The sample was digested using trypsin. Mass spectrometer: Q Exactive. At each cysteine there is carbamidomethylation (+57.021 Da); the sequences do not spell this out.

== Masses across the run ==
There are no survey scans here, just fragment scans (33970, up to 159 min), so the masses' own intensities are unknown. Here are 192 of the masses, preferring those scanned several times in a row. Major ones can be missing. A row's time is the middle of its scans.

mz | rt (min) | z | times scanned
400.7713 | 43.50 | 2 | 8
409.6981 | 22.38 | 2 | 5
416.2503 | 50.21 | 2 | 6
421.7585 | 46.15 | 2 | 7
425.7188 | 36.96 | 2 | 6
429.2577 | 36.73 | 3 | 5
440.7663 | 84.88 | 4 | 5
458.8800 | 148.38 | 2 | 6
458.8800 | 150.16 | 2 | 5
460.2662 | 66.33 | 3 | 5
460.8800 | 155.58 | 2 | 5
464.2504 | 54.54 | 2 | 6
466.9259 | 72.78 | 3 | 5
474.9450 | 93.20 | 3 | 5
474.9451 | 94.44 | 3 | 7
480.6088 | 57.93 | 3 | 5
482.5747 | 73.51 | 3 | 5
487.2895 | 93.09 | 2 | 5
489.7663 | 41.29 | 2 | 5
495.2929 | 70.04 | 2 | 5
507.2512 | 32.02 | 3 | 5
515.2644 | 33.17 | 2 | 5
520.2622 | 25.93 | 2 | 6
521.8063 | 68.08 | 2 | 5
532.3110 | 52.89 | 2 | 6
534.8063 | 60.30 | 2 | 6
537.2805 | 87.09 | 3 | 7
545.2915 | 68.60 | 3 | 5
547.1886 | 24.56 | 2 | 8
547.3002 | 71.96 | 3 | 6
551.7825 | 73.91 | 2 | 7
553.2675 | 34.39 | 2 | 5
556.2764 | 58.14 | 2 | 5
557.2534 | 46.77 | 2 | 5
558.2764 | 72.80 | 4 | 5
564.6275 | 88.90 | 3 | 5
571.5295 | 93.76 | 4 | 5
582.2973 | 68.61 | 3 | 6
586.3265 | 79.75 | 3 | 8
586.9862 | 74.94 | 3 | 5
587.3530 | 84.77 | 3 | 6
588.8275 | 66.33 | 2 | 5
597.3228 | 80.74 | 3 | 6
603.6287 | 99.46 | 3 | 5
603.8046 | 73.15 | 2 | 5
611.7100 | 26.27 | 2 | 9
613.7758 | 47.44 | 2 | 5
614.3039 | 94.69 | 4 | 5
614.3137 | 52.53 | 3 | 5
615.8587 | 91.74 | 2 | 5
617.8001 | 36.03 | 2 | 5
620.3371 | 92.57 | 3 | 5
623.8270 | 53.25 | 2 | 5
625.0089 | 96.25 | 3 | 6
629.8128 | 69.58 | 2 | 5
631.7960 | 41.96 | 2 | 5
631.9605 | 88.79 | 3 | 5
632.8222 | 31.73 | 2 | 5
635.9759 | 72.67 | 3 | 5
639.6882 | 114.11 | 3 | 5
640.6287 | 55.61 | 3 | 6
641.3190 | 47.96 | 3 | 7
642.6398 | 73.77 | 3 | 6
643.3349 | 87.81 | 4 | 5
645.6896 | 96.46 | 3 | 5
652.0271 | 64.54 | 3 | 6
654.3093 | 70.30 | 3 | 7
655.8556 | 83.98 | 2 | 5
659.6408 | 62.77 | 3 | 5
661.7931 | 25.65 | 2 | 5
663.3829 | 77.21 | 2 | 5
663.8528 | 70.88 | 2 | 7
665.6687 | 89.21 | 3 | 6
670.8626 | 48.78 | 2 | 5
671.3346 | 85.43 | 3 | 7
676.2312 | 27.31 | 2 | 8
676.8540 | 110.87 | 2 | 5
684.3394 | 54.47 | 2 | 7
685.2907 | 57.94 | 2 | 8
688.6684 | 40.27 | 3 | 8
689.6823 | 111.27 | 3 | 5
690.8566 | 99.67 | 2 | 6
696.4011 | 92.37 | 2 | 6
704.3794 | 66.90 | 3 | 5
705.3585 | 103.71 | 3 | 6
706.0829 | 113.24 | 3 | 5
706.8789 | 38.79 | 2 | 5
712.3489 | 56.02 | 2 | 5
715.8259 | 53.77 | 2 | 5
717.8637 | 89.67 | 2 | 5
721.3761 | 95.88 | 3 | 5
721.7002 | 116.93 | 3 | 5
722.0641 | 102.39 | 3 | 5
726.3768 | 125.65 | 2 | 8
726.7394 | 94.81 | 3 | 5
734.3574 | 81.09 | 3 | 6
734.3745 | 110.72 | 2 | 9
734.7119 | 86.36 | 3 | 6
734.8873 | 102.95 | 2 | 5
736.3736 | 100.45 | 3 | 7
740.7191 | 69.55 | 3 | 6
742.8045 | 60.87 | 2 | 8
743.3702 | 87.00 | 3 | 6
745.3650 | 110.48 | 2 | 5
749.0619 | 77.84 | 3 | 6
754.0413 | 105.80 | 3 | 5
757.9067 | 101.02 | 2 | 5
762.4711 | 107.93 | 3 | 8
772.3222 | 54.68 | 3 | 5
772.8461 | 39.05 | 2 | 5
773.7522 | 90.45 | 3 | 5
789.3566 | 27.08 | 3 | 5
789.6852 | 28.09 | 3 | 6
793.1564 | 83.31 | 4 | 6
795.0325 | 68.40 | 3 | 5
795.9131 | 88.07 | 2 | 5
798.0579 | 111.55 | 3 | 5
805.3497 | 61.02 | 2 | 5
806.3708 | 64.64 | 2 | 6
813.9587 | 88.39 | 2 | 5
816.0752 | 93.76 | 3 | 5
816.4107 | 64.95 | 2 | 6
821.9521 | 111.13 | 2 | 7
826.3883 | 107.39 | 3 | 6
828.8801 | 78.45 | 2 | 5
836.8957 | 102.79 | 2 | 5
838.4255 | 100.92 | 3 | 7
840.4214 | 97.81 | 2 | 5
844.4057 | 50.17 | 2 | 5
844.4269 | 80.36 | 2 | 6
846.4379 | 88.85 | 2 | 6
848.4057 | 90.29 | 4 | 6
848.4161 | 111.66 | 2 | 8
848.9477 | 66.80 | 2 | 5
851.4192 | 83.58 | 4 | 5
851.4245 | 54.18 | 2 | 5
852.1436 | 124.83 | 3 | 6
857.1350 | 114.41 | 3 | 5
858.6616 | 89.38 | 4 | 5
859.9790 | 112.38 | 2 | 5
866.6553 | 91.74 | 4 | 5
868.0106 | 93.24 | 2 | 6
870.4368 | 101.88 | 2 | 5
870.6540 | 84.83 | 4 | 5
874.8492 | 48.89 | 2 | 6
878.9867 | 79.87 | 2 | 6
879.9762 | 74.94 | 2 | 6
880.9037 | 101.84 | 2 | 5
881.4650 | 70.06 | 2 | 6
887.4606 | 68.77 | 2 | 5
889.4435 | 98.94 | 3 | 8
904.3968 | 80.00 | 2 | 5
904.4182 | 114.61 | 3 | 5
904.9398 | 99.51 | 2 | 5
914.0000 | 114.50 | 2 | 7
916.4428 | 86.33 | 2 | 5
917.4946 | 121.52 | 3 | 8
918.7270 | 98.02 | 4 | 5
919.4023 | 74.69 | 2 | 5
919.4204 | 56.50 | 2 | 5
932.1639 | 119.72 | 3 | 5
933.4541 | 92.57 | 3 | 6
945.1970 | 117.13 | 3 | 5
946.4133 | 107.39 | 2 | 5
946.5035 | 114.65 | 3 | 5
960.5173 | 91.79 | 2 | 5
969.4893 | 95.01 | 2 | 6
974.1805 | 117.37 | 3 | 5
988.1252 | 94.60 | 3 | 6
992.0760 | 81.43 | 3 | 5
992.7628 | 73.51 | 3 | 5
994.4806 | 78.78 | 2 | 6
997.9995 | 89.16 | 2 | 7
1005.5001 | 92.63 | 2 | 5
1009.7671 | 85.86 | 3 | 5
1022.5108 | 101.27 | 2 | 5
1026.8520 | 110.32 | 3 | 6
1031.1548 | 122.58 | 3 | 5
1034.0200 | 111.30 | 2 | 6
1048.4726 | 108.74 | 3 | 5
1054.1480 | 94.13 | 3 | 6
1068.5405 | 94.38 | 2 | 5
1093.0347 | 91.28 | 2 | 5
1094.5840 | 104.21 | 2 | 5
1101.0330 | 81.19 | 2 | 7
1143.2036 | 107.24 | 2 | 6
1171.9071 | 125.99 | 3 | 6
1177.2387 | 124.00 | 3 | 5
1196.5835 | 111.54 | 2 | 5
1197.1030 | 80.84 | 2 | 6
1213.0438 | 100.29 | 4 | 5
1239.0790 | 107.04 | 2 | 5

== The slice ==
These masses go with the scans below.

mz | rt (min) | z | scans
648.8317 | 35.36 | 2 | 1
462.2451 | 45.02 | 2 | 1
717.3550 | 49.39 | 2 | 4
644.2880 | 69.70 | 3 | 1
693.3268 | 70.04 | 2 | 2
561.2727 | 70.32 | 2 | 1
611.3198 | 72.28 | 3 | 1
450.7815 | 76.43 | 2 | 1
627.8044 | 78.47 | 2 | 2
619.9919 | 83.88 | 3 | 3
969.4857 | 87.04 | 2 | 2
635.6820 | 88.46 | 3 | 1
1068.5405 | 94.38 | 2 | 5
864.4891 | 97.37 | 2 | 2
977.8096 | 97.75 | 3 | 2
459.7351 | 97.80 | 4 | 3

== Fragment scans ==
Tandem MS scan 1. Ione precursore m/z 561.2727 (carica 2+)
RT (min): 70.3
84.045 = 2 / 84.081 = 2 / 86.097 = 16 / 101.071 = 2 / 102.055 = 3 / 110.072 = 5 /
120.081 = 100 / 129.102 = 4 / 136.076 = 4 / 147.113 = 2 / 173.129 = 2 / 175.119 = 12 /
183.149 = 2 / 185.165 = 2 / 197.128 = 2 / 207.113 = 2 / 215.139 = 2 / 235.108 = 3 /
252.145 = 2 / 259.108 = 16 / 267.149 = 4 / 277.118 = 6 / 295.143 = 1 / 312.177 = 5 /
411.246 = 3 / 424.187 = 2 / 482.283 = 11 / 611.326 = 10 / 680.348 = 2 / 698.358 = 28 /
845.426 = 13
What each peak is: 120.081 (imm(F)), 698.358 (y6), 259.108 (b2-H2O), 845.426 (y7), 175.119 (y1), 482.283 (y4), 611.326 (y5), 277.118 (b2), 110.072 (imm(H)), 312.177 (y2), 267.149 (internal-FF-CO), 411.246 (y3), 102.055 (a1), 235.108 (internal-FS), 424.187 (b3), 207.113 (internal-FS-CO), 84.045 (imm(E-H2O)), 680.348 (y6-H2O), 295.143 (internal-FF)
Top hit: (+42.01)-SFFSEAVHR
P(correct): 99%

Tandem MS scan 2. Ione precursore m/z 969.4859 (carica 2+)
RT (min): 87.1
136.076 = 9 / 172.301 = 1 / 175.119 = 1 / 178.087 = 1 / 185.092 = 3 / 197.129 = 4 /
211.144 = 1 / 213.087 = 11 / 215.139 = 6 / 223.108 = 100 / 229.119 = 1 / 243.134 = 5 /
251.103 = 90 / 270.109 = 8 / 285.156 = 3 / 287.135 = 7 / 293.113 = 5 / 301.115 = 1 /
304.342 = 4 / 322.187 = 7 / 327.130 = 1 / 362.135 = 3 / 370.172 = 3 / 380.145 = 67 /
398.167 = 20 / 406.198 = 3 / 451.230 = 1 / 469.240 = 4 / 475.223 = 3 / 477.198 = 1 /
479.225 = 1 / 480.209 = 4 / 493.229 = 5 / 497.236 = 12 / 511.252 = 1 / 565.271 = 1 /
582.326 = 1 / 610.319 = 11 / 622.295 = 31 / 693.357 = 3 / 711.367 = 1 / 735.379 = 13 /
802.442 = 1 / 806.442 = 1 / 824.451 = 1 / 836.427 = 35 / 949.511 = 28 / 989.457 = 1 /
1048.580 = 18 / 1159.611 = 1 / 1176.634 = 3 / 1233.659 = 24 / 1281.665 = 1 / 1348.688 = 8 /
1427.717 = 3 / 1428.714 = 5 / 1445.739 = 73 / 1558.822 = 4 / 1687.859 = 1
What each peak is: 223.108 (a2), 251.103 (b2), 1445.739 (y12), 380.145 (b3), 136.076 (imm(Y)), 215.139 (internal-EL-CO), 293.113 (internal-YE), 493.229 (b4), 243.134 (internal-EL), 1428.714 (y12-NH3), 1558.822 (y13), 475.223 (b4-H2O), 406.198 (internal-YEL), 362.135 (b3-H2O), 1427.717 (y12-H2O), 1687.859 (y14), 211.144 (internal-LP), 175.119 (y1)
Top hit: SYELEPGQHVRLPCPR
P(correct): 75%
Not ruled out: other, 25%

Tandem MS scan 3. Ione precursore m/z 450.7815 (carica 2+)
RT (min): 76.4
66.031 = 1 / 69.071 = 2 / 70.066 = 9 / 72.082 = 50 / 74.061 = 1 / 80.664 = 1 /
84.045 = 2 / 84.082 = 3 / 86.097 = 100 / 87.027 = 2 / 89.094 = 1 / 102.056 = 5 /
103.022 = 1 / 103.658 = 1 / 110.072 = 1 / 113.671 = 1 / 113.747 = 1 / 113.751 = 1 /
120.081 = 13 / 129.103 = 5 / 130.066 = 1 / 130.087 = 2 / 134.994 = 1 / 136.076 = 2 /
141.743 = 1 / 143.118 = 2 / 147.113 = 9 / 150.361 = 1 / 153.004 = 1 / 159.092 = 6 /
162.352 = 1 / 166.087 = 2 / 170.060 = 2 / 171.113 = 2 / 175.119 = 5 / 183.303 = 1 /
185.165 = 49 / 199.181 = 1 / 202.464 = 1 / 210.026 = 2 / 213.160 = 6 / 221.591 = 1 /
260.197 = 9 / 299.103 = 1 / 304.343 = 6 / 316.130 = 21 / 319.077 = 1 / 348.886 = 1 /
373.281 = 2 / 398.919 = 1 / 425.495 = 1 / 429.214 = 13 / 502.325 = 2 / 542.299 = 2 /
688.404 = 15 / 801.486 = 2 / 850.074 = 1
What each peak is: 86.097 (imm(L/I)), 72.082 (imm(V)), 185.165 (a2), 316.130 (internal-WE), 688.404 (y5), 429.214 (internal-IWE), 147.113 (y1), 260.197 (y2), 159.092 (imm(W)), 213.160 (b2), 129.103 (y1-H2O), 102.056 (imm(E)), 84.082 (imm(K-NH3)), 373.281 (y3), 84.045 (imm(E-H2O)), 130.087 (y1-NH3), 502.325 (y4), 801.486 (y6), 542.299 (internal-IWEI)
Top hit: VIWEIIK
P(correct): 99%

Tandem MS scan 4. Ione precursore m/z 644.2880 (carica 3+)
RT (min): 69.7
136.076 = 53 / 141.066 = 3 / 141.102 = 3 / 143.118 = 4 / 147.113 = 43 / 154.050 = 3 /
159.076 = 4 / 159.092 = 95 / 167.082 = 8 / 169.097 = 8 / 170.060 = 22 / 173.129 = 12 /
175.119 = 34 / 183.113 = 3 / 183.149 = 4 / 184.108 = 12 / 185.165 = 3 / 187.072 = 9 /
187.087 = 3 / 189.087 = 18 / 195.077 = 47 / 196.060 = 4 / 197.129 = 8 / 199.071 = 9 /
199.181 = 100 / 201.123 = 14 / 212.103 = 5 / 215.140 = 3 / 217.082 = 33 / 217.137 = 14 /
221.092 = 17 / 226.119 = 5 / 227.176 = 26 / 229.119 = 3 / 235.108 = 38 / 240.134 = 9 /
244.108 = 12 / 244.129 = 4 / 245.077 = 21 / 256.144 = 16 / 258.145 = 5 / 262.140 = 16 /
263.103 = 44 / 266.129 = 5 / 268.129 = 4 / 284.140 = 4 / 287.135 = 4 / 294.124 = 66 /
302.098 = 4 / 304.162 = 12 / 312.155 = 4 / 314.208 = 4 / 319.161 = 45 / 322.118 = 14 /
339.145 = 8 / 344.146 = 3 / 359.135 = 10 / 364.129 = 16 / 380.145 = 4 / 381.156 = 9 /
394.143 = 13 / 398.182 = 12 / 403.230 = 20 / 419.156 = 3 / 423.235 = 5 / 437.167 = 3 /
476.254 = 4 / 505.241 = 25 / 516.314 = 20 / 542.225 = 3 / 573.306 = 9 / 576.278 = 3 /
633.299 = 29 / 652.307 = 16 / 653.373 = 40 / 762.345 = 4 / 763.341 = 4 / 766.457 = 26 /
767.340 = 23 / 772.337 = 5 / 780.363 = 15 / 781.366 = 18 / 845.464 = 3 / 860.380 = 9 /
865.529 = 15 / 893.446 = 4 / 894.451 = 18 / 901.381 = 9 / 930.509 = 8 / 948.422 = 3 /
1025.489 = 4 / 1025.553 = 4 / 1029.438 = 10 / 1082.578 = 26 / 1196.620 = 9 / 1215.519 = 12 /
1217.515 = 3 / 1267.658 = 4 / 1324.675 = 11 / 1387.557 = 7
What each peak is: 159.092 (imm(W)), 195.077 (b2-NH3), 319.161 (y3), 147.113 (y1), 633.299 (y6), 505.241 (y4), 767.340 (y13(2+)), 262.140 (y2), 398.182 (b3), 184.108 (a2), 359.135 (internal-WGD), 381.156 (b3-NH3), 860.380 (y14(2+)), 212.103 (b2), 244.129 (y2-H2O), 762.345 (y7), 948.422 (y8), 576.278 (y5)
Top hit: NPWGNEREWEGAWGDK
P(correct): 99%
Likely also present: LLSEYGANGCVIHLVER [z=3] - 175.119 (y1), 227.176 (b2), 304.162 (y2), 314.208 (b3), 403.230 (y3), 516.314 (y4), 653.373 (y5), 766.457 (y6), 865.529 (y7), 1025.553 (y8), 1082.578 (y9), 1196.620 (y10), 1267.658 (y11), 1324.675 (y12)

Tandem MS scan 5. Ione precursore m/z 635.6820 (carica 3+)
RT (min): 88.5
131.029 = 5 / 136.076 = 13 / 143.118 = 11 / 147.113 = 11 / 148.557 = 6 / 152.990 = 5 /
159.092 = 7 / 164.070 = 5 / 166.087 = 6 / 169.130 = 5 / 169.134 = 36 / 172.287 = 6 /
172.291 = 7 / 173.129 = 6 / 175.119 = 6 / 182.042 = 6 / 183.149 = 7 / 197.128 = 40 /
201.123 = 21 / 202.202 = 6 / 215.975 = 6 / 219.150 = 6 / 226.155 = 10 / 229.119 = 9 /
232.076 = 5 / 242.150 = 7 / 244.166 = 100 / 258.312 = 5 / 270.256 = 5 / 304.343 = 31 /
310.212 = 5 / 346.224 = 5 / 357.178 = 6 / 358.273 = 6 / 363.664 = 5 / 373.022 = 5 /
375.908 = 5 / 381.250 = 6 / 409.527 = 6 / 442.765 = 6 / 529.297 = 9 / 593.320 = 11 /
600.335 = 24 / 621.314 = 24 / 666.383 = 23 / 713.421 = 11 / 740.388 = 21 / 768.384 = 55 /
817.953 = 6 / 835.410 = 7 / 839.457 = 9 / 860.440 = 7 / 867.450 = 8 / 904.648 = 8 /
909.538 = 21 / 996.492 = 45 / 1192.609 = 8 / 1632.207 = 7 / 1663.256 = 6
What each peak is: 244.166 (y2), 768.384 (b6), 996.492 (b8), 197.128 (internal-PV), 169.134 (internal-PV-CO), 621.314 (b5), 600.335 (y6), 740.388 (a6), 201.123 (internal-VE-CO), 909.538 (y9), 136.076 (imm(Y)), 713.421 (y7), 147.113 (y1), 593.320 (a5), 226.155 (y2-H2O), 839.457 (a7), 229.119 (internal-VE), 529.297 (y5), 1192.609 (b10), 867.450 (b7), 242.150 (internal-IAG), 357.178 (internal-AGLD), 381.250 (internal-PVIA), 310.212 (internal-PVI)
Top hit: RFGPYFVEPVIAGLDPK
P(correct): 99%

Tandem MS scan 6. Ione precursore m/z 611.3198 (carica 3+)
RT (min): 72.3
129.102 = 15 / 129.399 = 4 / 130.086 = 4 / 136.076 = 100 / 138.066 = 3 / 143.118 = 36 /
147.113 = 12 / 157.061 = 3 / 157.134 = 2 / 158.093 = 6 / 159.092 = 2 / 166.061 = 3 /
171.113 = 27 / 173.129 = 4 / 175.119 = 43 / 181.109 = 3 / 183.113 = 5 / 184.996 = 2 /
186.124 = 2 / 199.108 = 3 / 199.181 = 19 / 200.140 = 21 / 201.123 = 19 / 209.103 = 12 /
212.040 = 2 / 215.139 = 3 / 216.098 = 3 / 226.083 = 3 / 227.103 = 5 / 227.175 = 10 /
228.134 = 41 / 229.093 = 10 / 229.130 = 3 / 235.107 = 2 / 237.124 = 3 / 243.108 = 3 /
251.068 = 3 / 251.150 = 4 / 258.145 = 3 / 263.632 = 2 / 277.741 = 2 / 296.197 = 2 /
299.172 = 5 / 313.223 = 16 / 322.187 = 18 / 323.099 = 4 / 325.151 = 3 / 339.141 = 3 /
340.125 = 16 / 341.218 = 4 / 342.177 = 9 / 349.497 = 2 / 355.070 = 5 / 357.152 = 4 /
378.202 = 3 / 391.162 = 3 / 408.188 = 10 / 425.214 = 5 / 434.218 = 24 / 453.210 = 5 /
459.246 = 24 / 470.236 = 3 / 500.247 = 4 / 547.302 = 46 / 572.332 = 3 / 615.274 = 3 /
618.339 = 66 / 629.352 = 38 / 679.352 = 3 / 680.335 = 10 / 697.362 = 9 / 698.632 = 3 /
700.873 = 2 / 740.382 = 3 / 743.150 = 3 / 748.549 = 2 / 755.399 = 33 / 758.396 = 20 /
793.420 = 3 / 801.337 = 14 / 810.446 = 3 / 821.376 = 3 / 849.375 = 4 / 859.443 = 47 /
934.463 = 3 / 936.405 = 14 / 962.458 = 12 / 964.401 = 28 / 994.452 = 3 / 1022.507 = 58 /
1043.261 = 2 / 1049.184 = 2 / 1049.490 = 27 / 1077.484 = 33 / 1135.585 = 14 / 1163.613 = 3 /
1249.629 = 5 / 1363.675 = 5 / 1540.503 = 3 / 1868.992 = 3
What each peak is: 136.076 (imm(Y)), 1022.507 (y8), 859.443 (y7), 175.119 (y1), 228.134 (b3), 629.352 (y5), 143.118 (a2), 171.113 (b2), 459.246 (y3), 200.140 (a3), 758.396 (y6), 322.187 (y2), 313.223 (a4), 1135.585 (y9), 229.093 (internal-NN), 680.335 (b7-NH3), 342.177 (internal-NNI), 697.362 (b7), 158.093 (y1-NH3), 1249.629 (y10), 1363.675 (y11), 299.172 (internal-GIQ), 341.218 (b4), 251.150 (internal-LH), 357.152 (internal-QNN), 243.108 (internal-QN), 740.382 (y6-H2O), 572.332 (y4), 793.420 (b8-NH3), 378.202 (internal-IYT), 470.236 (internal-IQNN), 810.446 (b8), 679.352 (b7-H2O)
Top hit: IGGIQNNIYTEGLHFR
P(correct): 99%

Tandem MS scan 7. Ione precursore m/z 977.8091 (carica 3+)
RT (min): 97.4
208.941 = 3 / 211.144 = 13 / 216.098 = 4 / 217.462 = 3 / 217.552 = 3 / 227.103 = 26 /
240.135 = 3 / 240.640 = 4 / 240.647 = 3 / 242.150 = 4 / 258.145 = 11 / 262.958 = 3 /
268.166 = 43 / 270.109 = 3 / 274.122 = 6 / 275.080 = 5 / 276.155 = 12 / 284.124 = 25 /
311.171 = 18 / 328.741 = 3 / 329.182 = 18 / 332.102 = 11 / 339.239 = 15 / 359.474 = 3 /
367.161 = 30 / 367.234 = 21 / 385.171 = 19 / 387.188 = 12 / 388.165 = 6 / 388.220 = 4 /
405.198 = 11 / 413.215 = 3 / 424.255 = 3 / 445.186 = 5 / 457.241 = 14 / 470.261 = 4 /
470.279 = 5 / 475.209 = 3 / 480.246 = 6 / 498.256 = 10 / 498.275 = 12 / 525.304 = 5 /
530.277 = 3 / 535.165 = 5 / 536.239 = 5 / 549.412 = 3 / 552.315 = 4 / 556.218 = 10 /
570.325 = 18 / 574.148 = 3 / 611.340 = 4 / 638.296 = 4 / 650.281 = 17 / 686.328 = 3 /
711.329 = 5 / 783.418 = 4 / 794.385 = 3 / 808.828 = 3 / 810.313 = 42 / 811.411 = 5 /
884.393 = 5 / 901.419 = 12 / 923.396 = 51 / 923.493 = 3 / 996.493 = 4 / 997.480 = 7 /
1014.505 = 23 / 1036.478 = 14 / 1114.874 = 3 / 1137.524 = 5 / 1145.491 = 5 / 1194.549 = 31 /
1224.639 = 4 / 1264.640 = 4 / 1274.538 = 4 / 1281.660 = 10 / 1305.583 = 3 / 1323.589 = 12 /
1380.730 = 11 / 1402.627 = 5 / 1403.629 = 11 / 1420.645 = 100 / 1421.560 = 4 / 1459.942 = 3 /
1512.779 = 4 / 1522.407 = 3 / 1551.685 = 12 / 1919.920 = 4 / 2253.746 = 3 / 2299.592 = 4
What each peak is: 1420.645 (y12), 923.396 (y7), 268.166 (internal-PIG), 810.313 (y6), 1194.549 (y10), 227.103 (internal-PE), 284.124 (internal-PEG), 1014.505 (b10), 367.234 (internal-PIGV), 385.171 (internal-PEGT), 329.182 (b4), 570.325 (b6), 311.171 (b4-H2O), 650.281 (y5), 1036.478 (y8), 457.241 (b5), 211.144 (internal-LP), 498.275 (internal-PIGVM), 1323.589 (y11), 387.188 (y3-H2O), 901.419 (b9), 276.155 (y2), 1551.685 (y13), 1403.629 (y12-NH3), 332.102 (internal-GNC), 405.198 (y3), 258.145 (y2-H2O), 1380.730 (b14), 1281.660 (b13), 498.256 (internal-PEGTI), 997.480 (b10-NH3), 388.165 (internal-NCL), 274.122 (internal-CL), 1402.627 (y12-H2O), 535.165 (internal-CNME), 884.393 (b9-NH3), 275.080 (internal-NC), 445.186 (internal-IGNC), 1137.524 (y9), 536.239 (y4), 552.315 (b6-H2O), 242.150 (internal-LQ), 216.098 (b3), 996.493 (b10-H2O), 1224.639 (b12), 1264.640 (b13-NH3), 611.340 (internal-PEGTII), 413.215 (internal-QIGN), 1305.583 (y11-H2O)
Top hit: GASLQIGNCLPIGVMPEGTIICNMEEK
P(correct): 99%

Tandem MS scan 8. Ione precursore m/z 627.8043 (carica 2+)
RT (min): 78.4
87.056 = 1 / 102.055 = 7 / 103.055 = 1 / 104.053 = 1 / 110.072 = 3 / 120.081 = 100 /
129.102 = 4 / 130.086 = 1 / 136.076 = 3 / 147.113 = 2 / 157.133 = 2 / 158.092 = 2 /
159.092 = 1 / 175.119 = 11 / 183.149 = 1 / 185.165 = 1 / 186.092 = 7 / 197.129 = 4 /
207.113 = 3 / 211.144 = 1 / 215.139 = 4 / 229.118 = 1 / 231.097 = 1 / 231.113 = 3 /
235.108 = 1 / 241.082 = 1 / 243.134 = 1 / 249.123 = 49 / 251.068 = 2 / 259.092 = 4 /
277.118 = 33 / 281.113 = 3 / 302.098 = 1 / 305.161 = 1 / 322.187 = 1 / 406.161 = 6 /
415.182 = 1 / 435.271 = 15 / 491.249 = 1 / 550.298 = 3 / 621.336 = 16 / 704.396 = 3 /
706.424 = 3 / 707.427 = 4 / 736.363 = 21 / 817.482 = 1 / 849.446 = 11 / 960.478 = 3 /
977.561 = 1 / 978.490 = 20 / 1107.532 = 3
What each peak is: 120.081 (imm(F)), 249.123 (a2), 277.118 (b2), 736.363 (y6), 978.490 (y8), 621.336 (y5), 435.271 (y3), 175.119 (y1), 849.446 (y7), 102.055 (imm(E)), 406.161 (b3), 215.139 (internal-EI-CO), 259.092 (internal-EE), 960.478 (y8-H2O), 1107.532 (y9), 550.298 (y4), 158.092 (y1-NH3), 241.082 (internal-EE-H2O), 305.161 (y2-NH3), 302.098 (internal-N(+0.98)AD), 415.182 (internal-IN(+0.98)AD), 229.118 (internal-IN(+0.98)), 243.134 (internal-EI), 322.187 (y2), 231.097 (internal-EE-CO)
Top hit: FEEIN(+0.98)ADLFR
P(correct): 99%

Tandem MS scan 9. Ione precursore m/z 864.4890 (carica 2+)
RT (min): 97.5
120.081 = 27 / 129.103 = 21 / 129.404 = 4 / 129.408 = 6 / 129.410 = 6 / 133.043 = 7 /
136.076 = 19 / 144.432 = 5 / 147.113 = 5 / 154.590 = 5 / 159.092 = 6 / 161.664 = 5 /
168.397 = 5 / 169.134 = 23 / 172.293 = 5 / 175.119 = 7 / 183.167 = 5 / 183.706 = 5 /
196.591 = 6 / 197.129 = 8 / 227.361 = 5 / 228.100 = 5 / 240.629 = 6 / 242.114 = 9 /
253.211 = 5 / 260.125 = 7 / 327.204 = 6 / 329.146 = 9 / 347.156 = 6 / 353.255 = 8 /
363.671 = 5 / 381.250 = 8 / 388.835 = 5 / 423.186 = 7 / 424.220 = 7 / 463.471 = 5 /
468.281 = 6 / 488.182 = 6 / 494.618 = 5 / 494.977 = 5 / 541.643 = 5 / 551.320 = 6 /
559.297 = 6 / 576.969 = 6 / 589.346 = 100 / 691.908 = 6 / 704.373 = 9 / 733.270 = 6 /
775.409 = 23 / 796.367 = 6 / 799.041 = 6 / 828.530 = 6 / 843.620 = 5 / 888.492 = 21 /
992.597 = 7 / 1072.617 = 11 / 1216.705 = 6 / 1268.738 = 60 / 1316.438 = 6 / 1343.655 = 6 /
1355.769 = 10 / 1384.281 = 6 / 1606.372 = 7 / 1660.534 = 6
What each peak is: 589.346 (y5), 1268.738 (y12), 120.081 (imm(F)), 775.409 (y7), 169.134 (internal-PV-CO), 888.492 (y8), 1072.617 (y10), 1355.769 (y13), 704.373 (y6), 242.114 (b3-H2O), 197.129 (internal-PV), 381.250 (internal-PVAL), 260.125 (b3), 175.119 (y1)
Top hit: TGTLSPVALLADPAFVR
P(correct): 99%

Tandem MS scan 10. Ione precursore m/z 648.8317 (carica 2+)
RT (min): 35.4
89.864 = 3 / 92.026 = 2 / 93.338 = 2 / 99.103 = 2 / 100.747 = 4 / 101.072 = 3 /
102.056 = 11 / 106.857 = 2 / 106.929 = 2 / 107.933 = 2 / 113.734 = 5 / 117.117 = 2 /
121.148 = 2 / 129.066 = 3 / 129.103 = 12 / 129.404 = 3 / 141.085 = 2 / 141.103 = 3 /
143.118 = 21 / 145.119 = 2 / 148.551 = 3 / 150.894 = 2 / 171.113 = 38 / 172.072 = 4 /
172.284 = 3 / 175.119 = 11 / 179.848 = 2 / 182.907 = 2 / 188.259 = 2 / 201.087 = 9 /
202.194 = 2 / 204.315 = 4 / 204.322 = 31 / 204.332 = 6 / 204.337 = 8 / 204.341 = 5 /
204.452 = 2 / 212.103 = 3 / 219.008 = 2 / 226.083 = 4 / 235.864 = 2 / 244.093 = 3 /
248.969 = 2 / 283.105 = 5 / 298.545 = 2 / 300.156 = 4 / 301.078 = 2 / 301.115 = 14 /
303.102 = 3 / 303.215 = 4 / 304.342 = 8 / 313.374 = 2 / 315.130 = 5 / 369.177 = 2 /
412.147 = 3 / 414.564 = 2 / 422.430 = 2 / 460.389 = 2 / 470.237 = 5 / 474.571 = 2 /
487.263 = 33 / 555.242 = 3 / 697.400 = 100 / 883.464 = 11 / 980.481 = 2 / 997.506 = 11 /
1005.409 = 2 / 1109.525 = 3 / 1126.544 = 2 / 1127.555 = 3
What each peak is: -
Top hit: no peptide assigned

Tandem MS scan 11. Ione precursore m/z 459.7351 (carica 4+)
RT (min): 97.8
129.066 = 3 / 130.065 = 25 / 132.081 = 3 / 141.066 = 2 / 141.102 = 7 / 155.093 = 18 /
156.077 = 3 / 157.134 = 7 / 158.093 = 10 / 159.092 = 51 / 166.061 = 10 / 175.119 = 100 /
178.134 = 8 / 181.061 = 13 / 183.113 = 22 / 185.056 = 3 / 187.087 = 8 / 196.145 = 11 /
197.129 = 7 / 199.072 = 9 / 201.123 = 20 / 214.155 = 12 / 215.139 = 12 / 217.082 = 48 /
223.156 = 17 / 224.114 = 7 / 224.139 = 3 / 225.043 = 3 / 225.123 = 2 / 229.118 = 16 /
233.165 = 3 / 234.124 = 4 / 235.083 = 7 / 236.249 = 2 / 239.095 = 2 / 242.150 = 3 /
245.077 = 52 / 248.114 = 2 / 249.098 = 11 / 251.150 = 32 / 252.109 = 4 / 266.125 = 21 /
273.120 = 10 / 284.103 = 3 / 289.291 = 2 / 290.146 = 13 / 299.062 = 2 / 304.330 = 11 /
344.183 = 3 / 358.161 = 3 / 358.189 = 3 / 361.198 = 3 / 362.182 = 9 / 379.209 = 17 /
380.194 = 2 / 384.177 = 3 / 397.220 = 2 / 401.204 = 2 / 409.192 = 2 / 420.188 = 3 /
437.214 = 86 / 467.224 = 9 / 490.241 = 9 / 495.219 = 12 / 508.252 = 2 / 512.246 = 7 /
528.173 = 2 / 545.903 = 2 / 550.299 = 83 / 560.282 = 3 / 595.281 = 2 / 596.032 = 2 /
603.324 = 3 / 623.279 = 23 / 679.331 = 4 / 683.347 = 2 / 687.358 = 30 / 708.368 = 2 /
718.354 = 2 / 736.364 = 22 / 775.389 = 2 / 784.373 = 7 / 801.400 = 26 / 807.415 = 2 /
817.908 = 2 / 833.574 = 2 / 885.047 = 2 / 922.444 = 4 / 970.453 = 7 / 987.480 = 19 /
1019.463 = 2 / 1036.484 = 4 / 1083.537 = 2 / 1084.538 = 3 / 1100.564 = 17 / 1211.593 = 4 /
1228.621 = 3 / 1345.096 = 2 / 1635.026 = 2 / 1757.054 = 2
What each peak is: 175.119 (y1), 437.214 (y3), 550.299 (y4), 245.077 (internal-DE), 159.092 (imm(W)), 217.082 (internal-DE-CO), 251.150 (internal-LH), 687.358 (y5), 801.400 (y6), 736.364 (b6), 266.125 (internal-HQ), 201.123 (a2), 987.480 (y7), 223.156 (internal-LH-CO), 379.209 (internal-LHQ), 1100.564 (y8), 229.118 (b2), 290.146 (y2), 214.155 (internal-QL-CO), 495.219 (internal-DELH), 273.120 (y2-NH3), 158.093 (y1-NH3), 362.182 (internal-ELH-H2O), 224.114 (internal-NH-CO), 970.453 (y7-NH3), 784.373 (y6-NH3), 1211.593 (y9-NH3), 252.109 (internal-NH), 358.161 (b3), 420.188 (y3-NH3), 1228.621 (y9), 344.183 (y5(2+)), 1084.538 (y8-NH3 isotope), 242.150 (internal-QL), 401.204 (y6(2+)), 1083.537 (y8-NH3), 683.347 (y10(2+)), 508.252 (internal-ELHQ), 380.194 (internal-ELH), 718.354 (b6-H2O), 708.368 (a6)
Top hit: LDELHQLWNHLFDR
P(correct): 99%

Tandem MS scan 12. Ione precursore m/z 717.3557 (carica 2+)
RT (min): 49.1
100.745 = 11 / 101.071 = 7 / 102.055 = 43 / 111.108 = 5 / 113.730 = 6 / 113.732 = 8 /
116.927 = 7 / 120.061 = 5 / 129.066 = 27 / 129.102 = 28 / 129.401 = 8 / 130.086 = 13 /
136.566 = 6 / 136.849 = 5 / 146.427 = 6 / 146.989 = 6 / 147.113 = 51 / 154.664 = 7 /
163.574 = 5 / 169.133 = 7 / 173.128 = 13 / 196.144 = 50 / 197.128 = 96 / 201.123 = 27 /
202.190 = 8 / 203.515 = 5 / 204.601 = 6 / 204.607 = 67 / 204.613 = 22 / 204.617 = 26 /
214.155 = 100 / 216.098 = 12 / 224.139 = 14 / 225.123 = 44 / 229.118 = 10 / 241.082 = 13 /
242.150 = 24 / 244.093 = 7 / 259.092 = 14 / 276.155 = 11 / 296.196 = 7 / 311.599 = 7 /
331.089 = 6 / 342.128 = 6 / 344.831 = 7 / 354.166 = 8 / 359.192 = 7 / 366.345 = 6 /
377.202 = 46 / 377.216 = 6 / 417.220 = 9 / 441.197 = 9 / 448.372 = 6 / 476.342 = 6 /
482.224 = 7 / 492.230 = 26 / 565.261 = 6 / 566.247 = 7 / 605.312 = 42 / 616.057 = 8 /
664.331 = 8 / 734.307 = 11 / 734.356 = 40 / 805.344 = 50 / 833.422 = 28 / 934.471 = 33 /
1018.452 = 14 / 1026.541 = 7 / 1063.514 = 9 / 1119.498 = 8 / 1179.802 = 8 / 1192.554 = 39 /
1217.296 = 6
What each peak is: 214.155 (a2), 147.113 (y1), 377.202 (y3), 225.123 (b2-NH3), 102.055 (imm(E)), 605.312 (y5), 734.356 (y6), 1192.554 (y10), 934.471 (y8), 833.422 (y7), 129.102 (y1-H2O), 201.123 (internal-TV), 492.230 (y4), 242.150 (b2), 259.092 (internal-EE), 224.139 (b2-H2O), 241.082 (internal-EE-H2O), 130.086 (y1-NH3), 173.128 (internal-TV-CO), 276.155 (y2), 229.118 (internal-VE), 417.220 (y7(2+)), 1063.514 (y9), 354.166 (b3-NH3), 482.224 (b4-H2O), 359.192 (y3-H2O), 101.071 (a1)
Top hit: QIEETVEIDTEK
P(correct): 99%

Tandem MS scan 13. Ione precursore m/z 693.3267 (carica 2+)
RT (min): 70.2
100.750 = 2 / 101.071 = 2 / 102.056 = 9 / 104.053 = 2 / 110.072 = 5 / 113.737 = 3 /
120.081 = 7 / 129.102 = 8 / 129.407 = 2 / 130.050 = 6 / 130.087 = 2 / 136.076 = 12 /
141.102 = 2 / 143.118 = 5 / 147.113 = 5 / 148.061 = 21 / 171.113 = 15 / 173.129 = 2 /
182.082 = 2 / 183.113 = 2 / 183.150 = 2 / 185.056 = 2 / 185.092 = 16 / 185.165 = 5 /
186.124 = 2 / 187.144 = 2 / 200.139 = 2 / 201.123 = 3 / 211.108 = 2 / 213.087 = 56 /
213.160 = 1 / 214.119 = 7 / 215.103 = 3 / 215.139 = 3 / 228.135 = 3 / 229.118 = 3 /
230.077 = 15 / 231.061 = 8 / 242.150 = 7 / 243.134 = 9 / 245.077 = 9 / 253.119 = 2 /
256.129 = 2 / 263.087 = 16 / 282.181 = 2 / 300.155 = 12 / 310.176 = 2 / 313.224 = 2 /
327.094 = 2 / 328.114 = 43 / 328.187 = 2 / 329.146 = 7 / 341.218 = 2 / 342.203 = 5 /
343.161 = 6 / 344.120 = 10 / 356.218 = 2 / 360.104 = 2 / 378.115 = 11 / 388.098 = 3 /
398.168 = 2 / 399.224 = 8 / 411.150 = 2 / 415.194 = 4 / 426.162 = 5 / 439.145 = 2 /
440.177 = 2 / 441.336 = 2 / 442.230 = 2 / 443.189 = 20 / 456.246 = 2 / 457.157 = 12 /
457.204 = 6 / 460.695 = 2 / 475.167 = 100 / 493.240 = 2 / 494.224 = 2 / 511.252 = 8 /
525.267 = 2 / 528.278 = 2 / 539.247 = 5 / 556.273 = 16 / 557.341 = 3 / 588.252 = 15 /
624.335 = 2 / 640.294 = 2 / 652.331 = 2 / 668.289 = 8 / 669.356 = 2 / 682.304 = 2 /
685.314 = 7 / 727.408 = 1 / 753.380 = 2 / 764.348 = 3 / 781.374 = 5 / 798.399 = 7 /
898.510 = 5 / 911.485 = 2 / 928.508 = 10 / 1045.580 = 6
What each peak is: 475.167 (y4), 328.114 (internal-PDD), 148.061 (y1), 443.189 (internal-NDNV), 263.087 (y2), 556.273 (b5), 588.252 (y5), 457.157 (y4-H2O), 378.115 (y3), 344.120 (internal-NDN), 245.077 (y2-H2O), 102.056 (imm(E)), 329.146 (internal-DNV), 798.399 (b7), 343.161 (b3), 457.204 (b4), 130.050 (y1-H2O), 781.374 (b7-NH3), 342.203 (internal-VIE), 539.247 (b5-NH3), 228.135 (b2), 456.246 (internal-NVIE), 360.104 (y3-H2O), 442.230 (internal-DNVI), 528.278 (a5), 356.218 (internal-IEI), 669.356 (b6), 652.331 (b6-NH3), 440.177 (b4-NH3), 200.139 (a2), 211.108 (b2-NH3), 911.485 (b8)
Top hit: INDNVIEIPDDE
P(correct): 99%

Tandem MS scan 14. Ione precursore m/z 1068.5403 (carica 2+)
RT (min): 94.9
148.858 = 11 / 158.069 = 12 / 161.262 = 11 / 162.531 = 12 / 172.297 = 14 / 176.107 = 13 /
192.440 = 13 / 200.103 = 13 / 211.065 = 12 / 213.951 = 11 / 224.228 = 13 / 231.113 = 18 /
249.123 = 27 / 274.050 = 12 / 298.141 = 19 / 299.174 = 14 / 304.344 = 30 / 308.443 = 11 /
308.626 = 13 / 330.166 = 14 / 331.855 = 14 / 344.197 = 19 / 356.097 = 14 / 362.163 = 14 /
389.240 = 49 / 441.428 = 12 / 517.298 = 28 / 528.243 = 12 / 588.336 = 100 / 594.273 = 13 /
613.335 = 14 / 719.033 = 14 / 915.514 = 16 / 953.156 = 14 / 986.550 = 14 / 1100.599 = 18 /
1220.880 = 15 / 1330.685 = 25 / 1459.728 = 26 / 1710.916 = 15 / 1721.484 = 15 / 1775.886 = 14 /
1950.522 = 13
What each peak is: 588.336 (y5), 389.240 (y3), 517.298 (y4), 249.123 (b2), 1459.728 (y13), 1330.685 (y12), 344.197 (b3-H2O), 231.113 (b2-H2O), 1100.599 (y10), 915.514 (y8), 986.550 (y9), 330.166 (internal-TID), 299.174 (internal-VAQ), 200.103 (internal-AQ)
Top hit: FTIDSLETENADLVAQIEK
P(correct): 99%

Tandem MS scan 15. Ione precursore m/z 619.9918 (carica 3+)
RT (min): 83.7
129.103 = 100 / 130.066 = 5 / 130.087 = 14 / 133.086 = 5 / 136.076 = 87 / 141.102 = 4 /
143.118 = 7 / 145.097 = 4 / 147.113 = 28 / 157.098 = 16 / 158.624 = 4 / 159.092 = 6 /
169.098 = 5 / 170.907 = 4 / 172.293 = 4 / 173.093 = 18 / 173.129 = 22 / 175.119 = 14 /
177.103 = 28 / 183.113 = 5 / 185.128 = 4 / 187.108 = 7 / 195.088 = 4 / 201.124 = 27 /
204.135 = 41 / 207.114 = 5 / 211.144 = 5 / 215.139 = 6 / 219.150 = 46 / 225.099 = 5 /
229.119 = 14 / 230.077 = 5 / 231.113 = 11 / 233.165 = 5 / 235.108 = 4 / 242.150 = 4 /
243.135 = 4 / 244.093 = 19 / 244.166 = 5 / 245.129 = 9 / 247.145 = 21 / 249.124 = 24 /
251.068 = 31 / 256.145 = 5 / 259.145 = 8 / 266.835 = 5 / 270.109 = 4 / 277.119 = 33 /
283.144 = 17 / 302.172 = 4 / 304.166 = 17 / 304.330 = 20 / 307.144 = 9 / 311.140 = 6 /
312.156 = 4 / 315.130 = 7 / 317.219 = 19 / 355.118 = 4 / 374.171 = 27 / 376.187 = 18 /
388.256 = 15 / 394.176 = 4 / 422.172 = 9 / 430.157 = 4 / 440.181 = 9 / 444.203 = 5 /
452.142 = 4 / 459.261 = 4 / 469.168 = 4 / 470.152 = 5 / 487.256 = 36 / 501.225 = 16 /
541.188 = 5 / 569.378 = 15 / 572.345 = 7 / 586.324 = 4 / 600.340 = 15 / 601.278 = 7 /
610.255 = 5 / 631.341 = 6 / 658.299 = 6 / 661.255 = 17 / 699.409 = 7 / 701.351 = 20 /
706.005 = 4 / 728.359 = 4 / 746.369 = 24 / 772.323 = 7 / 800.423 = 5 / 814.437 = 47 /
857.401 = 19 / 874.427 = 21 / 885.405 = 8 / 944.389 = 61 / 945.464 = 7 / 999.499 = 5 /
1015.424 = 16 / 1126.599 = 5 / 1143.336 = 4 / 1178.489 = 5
What each peak is: 129.103 (y1-H2O), 814.437 (b7), 204.135 (y2), 487.256 (b4), 147.113 (y1), 374.171 (internal-PFE), 746.369 (y7), 874.427 (y8), 701.351 (internal-PFEIVD), 857.401 (y8-NH3), 317.219 (y3), 600.340 (b5), 388.256 (y4), 130.087 (y1-NH3), 945.464 (y9), 315.130 (internal-AQD), 699.409 (b6), 572.345 (a5), 187.108 (y2-NH3), 631.341 (y6), 211.144 (b2), 242.150 (internal-ALG), 586.324 (internal-PFEIV), 430.157 (internal-DNEA), 459.261 (a4), 728.359 (y7-H2O)
Top hit: IPFEIVDVAQDNEALGK
P(correct): 99%
Likely also present: GVFVEFYAPWCGHCK [z=3] - 157.098 (b2), 304.166 (b3), 307.144 (y2), 444.203 (y3), 501.225 (y4), 661.255 (y5), 944.389 (y7), 1015.424 (y8), 1178.489 (y9)

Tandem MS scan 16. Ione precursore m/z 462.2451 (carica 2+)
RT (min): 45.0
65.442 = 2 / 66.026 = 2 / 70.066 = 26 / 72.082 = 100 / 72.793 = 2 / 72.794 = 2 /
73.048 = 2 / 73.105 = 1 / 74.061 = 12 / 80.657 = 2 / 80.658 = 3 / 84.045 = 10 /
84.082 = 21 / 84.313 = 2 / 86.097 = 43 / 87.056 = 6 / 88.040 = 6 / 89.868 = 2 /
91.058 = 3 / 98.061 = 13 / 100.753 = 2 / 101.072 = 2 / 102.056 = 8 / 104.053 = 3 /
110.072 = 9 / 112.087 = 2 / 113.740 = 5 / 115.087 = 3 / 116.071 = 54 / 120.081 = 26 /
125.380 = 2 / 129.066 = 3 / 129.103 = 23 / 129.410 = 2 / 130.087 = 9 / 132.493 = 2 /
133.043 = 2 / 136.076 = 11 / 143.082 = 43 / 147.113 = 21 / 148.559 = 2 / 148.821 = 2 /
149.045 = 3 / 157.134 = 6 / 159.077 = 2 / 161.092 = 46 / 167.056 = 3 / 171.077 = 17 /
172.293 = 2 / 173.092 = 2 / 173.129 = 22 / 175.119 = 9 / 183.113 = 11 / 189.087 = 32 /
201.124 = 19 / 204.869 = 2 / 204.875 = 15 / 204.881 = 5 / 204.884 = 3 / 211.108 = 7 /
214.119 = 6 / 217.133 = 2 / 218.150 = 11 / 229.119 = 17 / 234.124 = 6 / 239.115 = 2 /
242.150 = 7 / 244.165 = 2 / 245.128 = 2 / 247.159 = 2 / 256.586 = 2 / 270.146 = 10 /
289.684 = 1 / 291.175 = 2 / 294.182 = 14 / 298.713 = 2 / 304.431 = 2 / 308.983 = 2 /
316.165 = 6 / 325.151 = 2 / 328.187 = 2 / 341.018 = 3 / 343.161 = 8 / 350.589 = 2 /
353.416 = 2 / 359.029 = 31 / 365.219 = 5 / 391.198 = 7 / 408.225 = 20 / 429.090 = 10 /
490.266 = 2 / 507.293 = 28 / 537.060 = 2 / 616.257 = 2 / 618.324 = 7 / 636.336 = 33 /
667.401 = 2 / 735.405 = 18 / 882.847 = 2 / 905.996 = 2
What each peak is: 72.082 (imm(V)), 161.092 (a2), 636.336 (y5), 189.087 (b2), 507.293 (y4), 120.081 (imm(F)), 129.103 (y1-H2O), 84.082 (imm(K-NH3)), 147.113 (y1), 408.225 (y3), 735.405 (y6), 171.077 (b2-H2O), 294.182 (y2), 74.061 (imm(T)), 84.045 (imm(E-H2O)), 270.146 (b3-H2O), 130.087 (y1-NH3), 343.161 (internal-EVN), 102.056 (imm(E)), 391.198 (y3-NH3), 618.324 (y5-H2O), 87.056 (imm(N)), 325.151 (internal-EVN-H2O), 490.266 (y4-NH3), 328.187 (internal-VEV)
Top hit: STVEVNFK
P(correct): 99%

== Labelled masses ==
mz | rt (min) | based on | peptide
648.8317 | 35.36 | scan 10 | unassigned
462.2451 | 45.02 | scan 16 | STVEVNFK
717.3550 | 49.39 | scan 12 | QIEETVEIDTEK
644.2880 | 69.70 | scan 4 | NPWGNEREWEGAWGDK
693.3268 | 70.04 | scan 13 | INDNVIEIPDDE
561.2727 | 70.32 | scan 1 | (+42.01)-SFFSEAVHR
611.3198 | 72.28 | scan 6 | IGGIQNNIYTEGLHFR
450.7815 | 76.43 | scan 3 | VIWEIIK
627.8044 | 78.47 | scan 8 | FEEIN(+0.98)ADLFR
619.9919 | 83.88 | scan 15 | IPFEIVDVAQDNEALGK
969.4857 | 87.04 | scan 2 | SYELEPGQHVRLPCPR (uncertain)
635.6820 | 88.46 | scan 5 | RFGPYFVEPVIAGLDPK
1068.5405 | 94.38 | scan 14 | FTIDSLETENADLVAQIEK
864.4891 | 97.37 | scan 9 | TGTLSPVALLADPAFVR
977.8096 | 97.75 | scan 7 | GASLQIGNCLPIGVMPEGTIICNMEEK
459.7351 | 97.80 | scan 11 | LDELHQLWNHLFDR